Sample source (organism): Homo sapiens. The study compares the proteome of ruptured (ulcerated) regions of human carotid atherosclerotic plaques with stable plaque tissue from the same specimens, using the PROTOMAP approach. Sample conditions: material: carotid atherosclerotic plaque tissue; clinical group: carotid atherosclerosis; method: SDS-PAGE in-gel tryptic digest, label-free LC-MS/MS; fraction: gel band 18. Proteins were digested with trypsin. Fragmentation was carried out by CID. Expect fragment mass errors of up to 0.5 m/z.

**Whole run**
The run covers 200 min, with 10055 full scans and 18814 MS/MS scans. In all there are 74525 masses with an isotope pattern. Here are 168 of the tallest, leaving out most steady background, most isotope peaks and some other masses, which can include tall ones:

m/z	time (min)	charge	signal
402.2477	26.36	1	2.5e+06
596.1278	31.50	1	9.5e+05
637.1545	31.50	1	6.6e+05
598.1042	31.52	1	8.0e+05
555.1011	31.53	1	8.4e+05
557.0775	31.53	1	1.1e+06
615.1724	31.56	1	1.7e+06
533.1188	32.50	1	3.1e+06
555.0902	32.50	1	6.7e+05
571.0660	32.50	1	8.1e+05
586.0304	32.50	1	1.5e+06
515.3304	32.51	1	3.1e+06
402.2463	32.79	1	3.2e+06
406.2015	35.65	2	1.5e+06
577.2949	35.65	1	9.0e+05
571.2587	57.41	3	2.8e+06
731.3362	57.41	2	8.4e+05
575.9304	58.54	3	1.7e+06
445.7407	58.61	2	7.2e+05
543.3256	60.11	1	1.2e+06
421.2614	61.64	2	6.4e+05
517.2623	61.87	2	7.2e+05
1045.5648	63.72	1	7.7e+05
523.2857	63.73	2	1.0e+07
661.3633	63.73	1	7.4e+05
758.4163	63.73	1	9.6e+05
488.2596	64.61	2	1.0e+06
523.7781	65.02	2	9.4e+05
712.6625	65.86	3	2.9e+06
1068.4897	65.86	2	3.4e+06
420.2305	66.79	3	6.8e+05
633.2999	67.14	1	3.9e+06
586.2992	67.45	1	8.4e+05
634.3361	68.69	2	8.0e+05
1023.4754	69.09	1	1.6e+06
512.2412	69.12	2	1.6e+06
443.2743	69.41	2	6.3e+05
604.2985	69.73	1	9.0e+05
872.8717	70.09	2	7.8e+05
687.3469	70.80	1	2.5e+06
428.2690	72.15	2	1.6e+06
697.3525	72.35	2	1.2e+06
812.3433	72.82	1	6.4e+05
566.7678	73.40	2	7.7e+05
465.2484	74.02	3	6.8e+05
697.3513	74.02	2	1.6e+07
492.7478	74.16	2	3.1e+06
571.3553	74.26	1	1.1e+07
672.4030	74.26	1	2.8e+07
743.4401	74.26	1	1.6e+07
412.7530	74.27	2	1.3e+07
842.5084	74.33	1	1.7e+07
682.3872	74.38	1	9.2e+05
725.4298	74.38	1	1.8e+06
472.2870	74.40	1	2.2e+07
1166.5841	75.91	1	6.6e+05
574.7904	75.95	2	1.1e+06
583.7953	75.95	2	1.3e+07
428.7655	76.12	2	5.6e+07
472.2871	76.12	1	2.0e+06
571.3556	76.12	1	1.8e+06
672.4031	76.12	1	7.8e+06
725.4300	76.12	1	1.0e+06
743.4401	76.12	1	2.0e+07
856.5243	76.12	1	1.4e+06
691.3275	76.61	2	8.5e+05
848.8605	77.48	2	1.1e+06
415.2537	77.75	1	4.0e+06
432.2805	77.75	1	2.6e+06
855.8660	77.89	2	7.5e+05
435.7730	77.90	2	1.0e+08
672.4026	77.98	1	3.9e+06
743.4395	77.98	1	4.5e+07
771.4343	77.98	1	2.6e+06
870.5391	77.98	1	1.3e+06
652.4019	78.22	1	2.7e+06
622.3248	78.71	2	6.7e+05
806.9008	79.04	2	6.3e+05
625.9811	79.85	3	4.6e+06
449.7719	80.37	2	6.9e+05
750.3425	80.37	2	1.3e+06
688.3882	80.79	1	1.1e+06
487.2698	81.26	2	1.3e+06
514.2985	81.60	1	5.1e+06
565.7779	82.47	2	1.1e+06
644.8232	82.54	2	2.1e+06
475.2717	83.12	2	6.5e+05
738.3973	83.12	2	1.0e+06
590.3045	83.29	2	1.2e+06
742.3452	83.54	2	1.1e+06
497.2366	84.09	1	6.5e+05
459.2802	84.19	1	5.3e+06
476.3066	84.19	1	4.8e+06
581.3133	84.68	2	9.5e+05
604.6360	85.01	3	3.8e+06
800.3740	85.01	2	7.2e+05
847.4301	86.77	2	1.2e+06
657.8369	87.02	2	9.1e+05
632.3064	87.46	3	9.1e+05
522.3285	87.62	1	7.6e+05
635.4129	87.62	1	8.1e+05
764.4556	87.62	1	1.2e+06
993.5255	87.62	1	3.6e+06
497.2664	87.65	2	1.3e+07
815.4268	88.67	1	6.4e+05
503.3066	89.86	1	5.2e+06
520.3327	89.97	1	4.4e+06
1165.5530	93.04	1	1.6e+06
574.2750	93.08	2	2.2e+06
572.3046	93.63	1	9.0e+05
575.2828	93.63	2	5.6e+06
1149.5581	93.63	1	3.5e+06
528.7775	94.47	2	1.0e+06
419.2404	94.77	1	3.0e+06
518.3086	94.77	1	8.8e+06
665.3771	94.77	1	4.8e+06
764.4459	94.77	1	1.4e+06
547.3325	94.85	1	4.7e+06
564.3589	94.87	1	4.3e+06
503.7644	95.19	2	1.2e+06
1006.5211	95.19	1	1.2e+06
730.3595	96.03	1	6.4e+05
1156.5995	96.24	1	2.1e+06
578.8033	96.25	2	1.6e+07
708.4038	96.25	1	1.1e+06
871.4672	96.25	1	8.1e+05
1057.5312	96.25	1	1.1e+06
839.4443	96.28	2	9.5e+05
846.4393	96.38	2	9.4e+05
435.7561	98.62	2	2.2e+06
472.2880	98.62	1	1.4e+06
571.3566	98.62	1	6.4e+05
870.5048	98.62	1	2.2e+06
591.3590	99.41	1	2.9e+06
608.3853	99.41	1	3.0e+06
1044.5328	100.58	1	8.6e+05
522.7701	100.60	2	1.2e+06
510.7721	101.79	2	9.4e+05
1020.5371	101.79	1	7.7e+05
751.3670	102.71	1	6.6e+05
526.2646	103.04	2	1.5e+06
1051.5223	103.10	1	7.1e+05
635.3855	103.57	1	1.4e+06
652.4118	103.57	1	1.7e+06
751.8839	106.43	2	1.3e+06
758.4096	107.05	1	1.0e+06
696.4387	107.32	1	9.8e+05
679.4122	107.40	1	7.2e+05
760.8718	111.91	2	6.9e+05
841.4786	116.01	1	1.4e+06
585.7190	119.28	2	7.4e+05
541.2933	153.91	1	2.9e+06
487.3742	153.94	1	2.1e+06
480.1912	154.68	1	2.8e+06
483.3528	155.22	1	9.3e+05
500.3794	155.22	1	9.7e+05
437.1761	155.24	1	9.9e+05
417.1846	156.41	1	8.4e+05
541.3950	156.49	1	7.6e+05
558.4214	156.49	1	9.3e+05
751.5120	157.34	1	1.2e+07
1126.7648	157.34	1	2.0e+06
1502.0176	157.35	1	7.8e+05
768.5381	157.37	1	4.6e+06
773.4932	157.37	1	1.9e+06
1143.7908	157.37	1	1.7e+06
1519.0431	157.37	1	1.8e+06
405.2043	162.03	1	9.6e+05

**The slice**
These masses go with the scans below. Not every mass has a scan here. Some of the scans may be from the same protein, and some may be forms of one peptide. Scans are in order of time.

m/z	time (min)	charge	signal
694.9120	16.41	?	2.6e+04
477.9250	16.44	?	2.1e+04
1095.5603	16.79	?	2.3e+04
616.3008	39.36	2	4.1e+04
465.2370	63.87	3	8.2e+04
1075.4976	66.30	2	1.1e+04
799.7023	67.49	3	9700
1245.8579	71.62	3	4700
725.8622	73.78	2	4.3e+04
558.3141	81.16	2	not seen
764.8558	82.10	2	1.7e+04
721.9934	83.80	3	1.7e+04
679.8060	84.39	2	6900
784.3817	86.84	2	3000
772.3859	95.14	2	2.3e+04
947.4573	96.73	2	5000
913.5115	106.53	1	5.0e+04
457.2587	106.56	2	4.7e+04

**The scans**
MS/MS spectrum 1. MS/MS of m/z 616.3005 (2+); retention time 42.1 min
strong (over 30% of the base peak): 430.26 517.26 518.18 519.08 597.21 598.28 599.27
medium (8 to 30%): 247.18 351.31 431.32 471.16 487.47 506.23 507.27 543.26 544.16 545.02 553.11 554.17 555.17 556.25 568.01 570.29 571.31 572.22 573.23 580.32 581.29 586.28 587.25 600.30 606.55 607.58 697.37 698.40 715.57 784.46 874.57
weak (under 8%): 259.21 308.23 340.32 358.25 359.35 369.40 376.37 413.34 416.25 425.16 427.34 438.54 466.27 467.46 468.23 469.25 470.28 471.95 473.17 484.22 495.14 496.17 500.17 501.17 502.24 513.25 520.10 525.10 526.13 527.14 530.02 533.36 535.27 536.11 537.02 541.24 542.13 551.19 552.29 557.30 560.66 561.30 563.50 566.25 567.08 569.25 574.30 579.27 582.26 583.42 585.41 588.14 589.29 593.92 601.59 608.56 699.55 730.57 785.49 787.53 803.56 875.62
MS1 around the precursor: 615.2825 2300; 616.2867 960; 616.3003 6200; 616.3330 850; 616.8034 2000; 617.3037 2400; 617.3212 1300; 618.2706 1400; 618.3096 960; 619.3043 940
Annotated peaks: none
Leading candidate: unassigned

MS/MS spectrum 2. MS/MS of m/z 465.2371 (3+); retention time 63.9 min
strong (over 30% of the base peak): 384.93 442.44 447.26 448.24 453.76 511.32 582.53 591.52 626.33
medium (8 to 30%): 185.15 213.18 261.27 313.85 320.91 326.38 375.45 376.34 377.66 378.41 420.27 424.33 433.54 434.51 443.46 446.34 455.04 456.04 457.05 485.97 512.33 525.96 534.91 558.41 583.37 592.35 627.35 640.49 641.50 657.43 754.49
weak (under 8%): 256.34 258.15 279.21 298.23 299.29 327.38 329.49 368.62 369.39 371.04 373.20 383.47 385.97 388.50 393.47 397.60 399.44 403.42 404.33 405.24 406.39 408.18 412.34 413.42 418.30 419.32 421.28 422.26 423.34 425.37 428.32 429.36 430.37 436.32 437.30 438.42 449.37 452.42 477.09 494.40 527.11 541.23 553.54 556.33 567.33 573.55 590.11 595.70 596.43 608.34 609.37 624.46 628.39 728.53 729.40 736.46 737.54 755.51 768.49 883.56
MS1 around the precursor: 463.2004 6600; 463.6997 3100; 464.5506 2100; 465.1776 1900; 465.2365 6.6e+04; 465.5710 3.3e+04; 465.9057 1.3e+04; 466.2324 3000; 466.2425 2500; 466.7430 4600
Annotated peaks: a2 at 185.15; b2 at 213.18; y3 at 261.27; y6²⁺ at 313.85; b6²⁺ at 320.91; b3 at 326.38; y7²⁺ at 377.66; b7²⁺ at 384.93; y4 at 424.33; y4 iso1 at 425.37; b8-H2O²⁺ or y8-H2O²⁺ at 433.54; y8²⁺ or b8²⁺ at 442.44; b9²⁺ at 485.97; y5 at 511.32; y5 iso1 at 512.33; y10-H2O²⁺ at 525.96; y10²⁺ at 534.91; b10-H2O²⁺ at 558.41; y11-H2O²⁺ at 582.53; y11²⁺ at 591.52; y6 at 626.33; y6 iso1 at 627.35; b6 at 640.49; b6 iso1 at 641.50; y7 at 754.49; y7 iso1 at 755.51; b7 at 768.49
Leading candidate: IVLGQEQDSYGGK
Conf.: 99%

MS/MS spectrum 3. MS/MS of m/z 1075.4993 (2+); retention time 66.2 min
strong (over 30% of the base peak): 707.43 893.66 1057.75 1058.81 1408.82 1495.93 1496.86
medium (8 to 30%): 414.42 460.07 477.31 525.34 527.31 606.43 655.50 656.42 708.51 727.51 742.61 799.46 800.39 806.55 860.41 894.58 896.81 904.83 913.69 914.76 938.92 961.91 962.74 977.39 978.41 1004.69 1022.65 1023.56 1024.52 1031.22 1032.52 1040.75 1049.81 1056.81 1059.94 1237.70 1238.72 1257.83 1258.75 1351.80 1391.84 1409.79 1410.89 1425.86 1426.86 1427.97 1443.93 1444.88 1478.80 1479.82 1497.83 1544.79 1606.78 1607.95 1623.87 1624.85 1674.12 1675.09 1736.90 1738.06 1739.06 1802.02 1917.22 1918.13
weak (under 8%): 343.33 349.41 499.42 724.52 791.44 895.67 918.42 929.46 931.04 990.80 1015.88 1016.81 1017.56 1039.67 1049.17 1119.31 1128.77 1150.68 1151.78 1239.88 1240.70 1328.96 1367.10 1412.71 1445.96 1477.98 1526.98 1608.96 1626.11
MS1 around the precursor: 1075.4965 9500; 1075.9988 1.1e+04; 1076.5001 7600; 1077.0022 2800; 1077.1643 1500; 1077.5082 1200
Annotated peaks: none
Leading candidate: unidentified

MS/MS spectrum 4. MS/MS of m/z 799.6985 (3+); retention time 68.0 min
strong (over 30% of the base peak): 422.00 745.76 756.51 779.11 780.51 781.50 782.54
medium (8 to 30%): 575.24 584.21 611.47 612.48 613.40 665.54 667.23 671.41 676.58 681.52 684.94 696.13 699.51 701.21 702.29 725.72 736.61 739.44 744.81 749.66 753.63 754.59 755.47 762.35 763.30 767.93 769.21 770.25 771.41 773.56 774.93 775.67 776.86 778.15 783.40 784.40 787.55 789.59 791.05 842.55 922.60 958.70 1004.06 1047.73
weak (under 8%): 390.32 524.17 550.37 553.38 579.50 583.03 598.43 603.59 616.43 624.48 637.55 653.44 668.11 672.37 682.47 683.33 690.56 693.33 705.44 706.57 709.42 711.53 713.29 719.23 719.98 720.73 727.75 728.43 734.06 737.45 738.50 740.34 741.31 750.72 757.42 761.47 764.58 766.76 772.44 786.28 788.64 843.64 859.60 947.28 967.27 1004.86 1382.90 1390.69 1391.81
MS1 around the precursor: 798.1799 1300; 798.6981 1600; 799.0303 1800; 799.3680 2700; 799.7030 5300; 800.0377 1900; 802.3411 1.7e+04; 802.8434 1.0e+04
Annotated peaks: y4 at 553.38; b12-H2O²⁺ at 575.24; b12²⁺ at 584.21; y5 at 681.52; y13²⁺ at 745.76; b8-NH3 at 762.35; b8 at 779.11
Leading candidate: R[Deamidated]PGGEPSPEGTTGQSYNQYSQR
Conf.: 40%
Next best: RPGGEPSPEGTTGQSYNQ[Deamidated]YSQR (confidence 15%); RPGGEPSPEGTTGQSYN[Deamidated]QYSQR (confidence 10%); RPGGEPSPEGTTGQ[Deamidated]SYNQYSQR (confidence 5%)

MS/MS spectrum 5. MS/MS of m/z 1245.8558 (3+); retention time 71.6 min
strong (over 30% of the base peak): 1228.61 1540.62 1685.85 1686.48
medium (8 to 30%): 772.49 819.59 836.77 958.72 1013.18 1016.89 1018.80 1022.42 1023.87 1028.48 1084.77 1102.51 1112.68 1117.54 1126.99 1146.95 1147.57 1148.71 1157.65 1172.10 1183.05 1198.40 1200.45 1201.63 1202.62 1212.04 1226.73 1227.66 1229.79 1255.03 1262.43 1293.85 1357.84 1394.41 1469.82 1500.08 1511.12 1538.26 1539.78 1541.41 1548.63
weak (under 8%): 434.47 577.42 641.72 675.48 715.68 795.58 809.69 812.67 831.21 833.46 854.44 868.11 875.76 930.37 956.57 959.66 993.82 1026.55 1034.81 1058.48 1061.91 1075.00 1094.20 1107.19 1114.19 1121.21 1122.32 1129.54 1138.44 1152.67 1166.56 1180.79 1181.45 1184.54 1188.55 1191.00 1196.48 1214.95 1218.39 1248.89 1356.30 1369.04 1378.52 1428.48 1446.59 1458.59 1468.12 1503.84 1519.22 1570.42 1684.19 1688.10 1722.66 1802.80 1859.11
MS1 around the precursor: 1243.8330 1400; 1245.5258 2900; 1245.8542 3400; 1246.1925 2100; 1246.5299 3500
Annotated peaks: y8 at 1026.55; b19²⁺ at 1075.00; b10 at 1200.45; b10 iso1 at 1201.63; y13 at 1686.48
Leading candidate: QTGDFTFEC[Carbamidomethyl]NC[Carbamidomethyl]LPGFEGSTC[Carbamidomethyl]ERNIDDC[Carbamidomethyl]PNHR with an M+2 precursor
Conf.: 25%
Next best: RDAHFC[Carbamidomethyl]AVC[Carbamidomethyl]SDYASGYHYGVWSC[Carbamidomethyl]EGC[Carbamidomethyl]KAFFK (confidence 10%)

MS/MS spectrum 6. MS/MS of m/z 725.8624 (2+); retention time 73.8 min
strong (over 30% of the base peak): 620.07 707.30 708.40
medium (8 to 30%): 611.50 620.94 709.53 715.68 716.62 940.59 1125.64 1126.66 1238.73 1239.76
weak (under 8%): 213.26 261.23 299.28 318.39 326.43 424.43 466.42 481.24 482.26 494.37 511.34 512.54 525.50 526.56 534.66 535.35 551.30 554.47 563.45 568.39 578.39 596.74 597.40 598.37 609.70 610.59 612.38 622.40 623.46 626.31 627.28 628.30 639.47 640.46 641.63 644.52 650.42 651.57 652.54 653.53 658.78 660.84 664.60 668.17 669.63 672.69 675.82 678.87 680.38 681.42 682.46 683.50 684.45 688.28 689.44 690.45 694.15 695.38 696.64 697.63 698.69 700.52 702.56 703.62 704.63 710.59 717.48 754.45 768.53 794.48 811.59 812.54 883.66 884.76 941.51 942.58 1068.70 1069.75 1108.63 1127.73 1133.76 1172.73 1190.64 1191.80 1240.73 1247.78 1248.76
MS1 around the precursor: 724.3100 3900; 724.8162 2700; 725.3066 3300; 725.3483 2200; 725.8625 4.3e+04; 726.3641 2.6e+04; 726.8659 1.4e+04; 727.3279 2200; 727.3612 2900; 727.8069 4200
Annotated peaks: none
Leading candidate: no peptide assigned

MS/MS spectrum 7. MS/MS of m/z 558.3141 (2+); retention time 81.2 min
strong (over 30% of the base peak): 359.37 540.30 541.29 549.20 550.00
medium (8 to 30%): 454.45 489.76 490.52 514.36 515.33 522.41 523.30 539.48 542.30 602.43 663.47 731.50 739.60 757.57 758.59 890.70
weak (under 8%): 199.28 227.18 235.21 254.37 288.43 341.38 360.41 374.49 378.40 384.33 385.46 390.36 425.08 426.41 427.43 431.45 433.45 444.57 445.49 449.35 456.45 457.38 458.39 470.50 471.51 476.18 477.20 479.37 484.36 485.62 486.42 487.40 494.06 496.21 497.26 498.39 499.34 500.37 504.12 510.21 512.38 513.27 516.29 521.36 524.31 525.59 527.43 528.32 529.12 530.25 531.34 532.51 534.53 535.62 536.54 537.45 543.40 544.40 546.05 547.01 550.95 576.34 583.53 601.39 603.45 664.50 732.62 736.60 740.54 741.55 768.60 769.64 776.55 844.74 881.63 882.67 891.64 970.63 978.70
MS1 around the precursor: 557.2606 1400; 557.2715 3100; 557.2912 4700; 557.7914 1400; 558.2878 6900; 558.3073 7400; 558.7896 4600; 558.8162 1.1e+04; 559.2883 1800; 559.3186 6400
Annotated peaks: none
Leading candidate: no reliable match

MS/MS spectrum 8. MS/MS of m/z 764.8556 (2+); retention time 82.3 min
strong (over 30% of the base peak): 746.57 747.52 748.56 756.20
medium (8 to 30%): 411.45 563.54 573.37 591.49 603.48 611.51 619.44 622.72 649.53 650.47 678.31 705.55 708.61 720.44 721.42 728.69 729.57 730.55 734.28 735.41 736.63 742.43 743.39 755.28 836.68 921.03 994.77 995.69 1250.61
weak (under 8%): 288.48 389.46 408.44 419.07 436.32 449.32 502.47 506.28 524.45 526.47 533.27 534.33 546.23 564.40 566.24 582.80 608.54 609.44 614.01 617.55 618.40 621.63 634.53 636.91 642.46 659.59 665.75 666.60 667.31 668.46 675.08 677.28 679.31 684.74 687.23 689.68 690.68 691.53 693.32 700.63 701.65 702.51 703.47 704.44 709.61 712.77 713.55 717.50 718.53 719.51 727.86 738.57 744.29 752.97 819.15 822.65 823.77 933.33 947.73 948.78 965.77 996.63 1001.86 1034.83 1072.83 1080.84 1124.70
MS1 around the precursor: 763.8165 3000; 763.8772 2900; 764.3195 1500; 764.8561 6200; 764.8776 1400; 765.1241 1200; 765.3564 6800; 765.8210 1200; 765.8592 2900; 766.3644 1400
Annotated peaks: b5 at 677.28; parent-H2O²⁺ at 756.20; y10 at 1250.61
Leading candidate: M[Oxidation]MIRELMDAQM[Oxidation]K
Conf.: 45%
Next best: M[Oxidation]M[Oxidation]IRELMDAQMK (confidence 20%); MMIRELM[Oxidation]DAQM[Oxidation]K (confidence 10%); M[Oxidation]MIRELM[Oxidation]DAQMK (confidence 10%)

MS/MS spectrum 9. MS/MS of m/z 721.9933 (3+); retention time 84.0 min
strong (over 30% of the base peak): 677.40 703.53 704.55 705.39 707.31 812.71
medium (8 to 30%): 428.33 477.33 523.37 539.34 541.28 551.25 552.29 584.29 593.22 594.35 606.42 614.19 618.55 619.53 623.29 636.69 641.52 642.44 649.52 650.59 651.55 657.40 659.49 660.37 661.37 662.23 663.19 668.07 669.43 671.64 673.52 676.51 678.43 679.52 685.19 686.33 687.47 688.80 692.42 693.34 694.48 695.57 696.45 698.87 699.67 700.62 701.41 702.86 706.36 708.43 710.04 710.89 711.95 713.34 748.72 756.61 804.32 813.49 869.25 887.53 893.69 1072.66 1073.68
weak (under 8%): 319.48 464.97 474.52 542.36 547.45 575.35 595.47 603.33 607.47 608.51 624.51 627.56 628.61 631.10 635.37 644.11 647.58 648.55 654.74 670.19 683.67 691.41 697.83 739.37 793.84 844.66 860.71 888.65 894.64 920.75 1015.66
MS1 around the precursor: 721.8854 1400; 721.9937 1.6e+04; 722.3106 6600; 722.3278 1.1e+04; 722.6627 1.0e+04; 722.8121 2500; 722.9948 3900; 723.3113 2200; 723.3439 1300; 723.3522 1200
Annotated peaks: b4 at 428.33; y4 at 477.33; b5 at 541.28; b5 iso1 at 542.36; y5 at 606.42; y11²⁺ at 619.53; b6 at 669.43; y12²⁺ at 676.51; y13²⁺ at 704.55; y6 at 707.31; y6 iso1 at 708.43; y15²⁺ at 812.71; y16²⁺ at 869.25
Leading candidate: [Formyl]-VDNALQSGNSQESVTEQDSK
Conf.: 80%

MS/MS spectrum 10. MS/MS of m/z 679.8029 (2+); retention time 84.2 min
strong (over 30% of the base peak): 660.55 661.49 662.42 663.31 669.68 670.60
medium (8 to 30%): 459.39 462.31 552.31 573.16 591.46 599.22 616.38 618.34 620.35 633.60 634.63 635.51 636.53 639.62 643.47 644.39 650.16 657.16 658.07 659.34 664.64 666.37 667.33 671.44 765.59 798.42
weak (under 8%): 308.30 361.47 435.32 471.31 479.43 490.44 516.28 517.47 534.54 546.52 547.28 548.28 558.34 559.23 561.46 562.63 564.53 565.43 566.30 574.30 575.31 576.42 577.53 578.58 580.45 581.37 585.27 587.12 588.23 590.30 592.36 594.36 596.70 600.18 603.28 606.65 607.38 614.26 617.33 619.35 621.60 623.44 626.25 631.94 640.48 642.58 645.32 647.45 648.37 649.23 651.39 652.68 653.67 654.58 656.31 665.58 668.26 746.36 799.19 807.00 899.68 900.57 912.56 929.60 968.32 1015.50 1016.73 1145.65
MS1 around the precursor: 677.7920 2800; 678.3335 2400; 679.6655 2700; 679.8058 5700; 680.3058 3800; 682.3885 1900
Annotated peaks: y2 at 361.47; y3 at 462.31; y8²⁺ at 573.16; b5-H2O at 576.42; y4 at 591.46; b5 at 594.36; parent-H2O²⁺ at 670.60; y5 at 765.59; y7 at 1015.50
Leading candidate: LTESYC[Propionamide]ETWR
Conf.: 35%

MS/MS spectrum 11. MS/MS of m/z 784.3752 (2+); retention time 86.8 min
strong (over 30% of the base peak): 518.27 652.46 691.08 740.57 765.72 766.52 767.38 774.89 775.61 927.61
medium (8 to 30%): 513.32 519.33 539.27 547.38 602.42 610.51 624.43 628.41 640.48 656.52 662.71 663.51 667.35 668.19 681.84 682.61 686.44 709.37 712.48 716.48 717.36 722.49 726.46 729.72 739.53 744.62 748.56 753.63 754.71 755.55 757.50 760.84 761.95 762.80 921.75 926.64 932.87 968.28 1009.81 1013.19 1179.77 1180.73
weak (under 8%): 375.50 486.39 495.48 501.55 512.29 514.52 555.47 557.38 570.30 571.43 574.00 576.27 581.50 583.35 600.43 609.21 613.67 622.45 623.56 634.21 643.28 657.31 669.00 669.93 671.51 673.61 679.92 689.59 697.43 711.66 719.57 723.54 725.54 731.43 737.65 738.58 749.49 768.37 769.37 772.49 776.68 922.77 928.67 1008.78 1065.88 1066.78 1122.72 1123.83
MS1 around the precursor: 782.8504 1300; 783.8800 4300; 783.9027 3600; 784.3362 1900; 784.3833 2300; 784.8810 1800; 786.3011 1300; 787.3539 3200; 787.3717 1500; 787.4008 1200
Annotated peaks: b9-H2O at 628.41; parent-H2O²⁺ at 775.61
Leading candidate: SVGGSGGGSFGDN[Deamidated]LVTR
Conf.: 70%
Next best: SVGGSGGGSFGDNLVTR with an M+1 precursor (confidence 20%)

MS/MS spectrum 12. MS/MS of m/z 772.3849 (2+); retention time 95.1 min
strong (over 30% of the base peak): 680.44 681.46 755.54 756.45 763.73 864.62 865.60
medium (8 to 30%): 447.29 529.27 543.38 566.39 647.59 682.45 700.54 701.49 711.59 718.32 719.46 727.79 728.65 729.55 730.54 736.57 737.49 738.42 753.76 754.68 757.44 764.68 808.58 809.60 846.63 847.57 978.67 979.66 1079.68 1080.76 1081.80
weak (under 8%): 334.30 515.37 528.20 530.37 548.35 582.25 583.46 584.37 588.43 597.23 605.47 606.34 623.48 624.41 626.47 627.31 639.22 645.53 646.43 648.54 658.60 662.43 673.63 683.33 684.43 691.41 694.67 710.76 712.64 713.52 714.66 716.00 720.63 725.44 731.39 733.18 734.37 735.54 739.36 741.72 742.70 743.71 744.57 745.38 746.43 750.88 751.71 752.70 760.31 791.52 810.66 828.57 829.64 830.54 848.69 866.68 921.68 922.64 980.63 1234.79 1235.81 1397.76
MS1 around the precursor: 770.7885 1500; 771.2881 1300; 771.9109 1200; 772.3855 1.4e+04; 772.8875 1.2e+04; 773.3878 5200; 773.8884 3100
Annotated peaks: b3-H2O at 334.30; b4-H2O at 447.29; b5-H2O at 548.35; b5 at 566.39; y5 at 583.46; b6-H2O at 605.47; b6 at 623.48; y12²⁺ at 647.59; y6-H2O at 662.43; y6 at 680.44; y6 iso1 at 681.46; b7 at 736.57; parent-H2O²⁺ at 763.73; y7-NH3 at 791.52; y7 at 808.58; b8-H2O at 846.63; b8 at 864.62; y8 at 921.68; y8 iso1 at 922.64; y9 at 978.67; y9 iso1 at 979.66; y10 at 1079.68; b12 at 1234.79; b12 iso1 at 1235.81; b13 at 1397.76
Leading candidate: SYTITGLQPGTDYK
Conf.: 99%

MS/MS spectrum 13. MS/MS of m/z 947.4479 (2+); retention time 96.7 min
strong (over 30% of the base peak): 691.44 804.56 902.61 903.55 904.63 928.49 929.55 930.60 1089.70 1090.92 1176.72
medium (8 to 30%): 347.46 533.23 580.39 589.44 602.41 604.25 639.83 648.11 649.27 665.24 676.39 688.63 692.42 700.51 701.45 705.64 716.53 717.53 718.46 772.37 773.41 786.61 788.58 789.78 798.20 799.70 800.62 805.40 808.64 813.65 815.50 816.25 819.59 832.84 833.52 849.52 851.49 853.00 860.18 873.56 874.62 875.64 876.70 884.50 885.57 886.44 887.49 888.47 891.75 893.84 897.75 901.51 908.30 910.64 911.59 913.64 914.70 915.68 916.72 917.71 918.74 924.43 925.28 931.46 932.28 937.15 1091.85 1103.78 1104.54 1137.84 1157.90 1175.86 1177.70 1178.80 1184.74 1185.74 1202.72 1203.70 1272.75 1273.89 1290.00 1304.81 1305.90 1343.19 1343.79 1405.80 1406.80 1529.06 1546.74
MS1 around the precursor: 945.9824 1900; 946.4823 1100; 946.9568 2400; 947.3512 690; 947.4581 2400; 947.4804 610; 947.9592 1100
Annotated peaks: y3 at 347.46; y5 at 533.23; b5 at 589.44; y6 at 604.25; y7 at 691.44; y7 iso1 at 692.42; b6-H2O at 700.51; b6-NH3 at 701.45; b6 at 718.46; b7-NH3 at 788.58; y8 at 804.56; y16²⁺ at 833.52; b8-H2O at 884.50; b8-NH3 at 885.57; b8-NH3 iso1 at 886.44; b8 at 902.61; b8 iso1 at 903.55; y11 at 1089.70; y12 at 1176.72; y12 iso1 at 1177.70; b11-H2O at 1185.74; b12-H2O at 1272.75; b13-H2O at 1343.79; y14 at 1406.80
Leading candidate: DIQMTQ[Deamidated]SPSTLSASVGDR
Conf.: 70%
Next best: DIQ[Deamidated]MTQSPSTLSASVGDR (confidence 25%)

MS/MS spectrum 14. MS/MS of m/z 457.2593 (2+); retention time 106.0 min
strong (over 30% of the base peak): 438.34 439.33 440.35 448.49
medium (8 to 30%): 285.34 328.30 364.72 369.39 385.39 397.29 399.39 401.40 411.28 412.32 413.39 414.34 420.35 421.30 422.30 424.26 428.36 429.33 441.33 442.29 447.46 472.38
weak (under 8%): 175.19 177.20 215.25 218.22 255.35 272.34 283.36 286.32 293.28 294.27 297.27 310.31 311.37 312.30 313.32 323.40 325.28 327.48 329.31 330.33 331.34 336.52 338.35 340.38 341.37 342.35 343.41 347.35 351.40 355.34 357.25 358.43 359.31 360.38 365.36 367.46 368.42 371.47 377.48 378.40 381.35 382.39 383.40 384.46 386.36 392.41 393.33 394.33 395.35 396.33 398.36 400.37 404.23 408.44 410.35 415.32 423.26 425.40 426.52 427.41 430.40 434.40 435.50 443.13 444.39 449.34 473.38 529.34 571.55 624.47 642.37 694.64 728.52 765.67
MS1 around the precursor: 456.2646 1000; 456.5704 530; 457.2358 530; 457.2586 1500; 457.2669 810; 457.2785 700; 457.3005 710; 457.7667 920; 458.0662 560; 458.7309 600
Annotated peaks: y1 at 175.19; y3 at 385.39; y3 iso1 at 386.36; parent-H2O²⁺ at 448.49; b6 at 529.34
Leading candidate: ASLAADIPR
Conf.: 85%

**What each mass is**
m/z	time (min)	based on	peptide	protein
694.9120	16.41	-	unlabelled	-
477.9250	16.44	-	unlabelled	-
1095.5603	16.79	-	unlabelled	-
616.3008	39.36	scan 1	unlabelled	-
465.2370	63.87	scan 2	IVLGQEQDSYGGK	APCS
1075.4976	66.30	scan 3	unlabelled	-
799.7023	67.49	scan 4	R[Deamidated]PGGEPSPEGTTGQSYNQYSQR (only a guess)	FN1, if the peptide is right
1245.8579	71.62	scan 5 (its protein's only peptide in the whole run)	QTGDFTFEC[Carbamidomethyl]NC[Carbamidomethyl]LPGFEGSTC[Carbamidomethyl]ERNIDDC[Carbamidomethyl]PNHR with an M+2 precursor (only a guess)	NOTCH2, if the peptide is right (rests on one peptide)
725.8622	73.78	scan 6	unlabelled	-
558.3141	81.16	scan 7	unlabelled	-
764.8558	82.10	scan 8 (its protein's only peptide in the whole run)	M[Oxidation]MIRELMDAQM[Oxidation]K (only a guess)	NR1I2, if the peptide is right (rests on one peptide)
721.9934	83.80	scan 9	[Formyl]-VDNALQSGNSQESVTEQDSK (uncertain)	Immunoglobulin kappa light chain (P0DOX7) (or a close relative), if the peptide is right
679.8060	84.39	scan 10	LTESYC[Propionamide]ETWR (only a guess)	COL18A1, if the peptide is right
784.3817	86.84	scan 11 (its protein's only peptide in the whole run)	SVGGSGGGSFGDN[Deamidated]LVTR (modification uncertain)	LMNA (rests on one peptide)
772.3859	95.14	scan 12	SYTITGLQPGTDYK	FN1
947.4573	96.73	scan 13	DIQMTQ[Deamidated]SPSTLSASVGDR (site uncertain)	Immunoglobulin kappa light chain (P0DOX7) (or a close relative)
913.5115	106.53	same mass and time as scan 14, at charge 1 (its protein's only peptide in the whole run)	ASLAADIPR	CLYBL (rests on one peptide)
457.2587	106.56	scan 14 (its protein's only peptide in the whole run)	ASLAADIPR	CLYBL (rests on one peptide)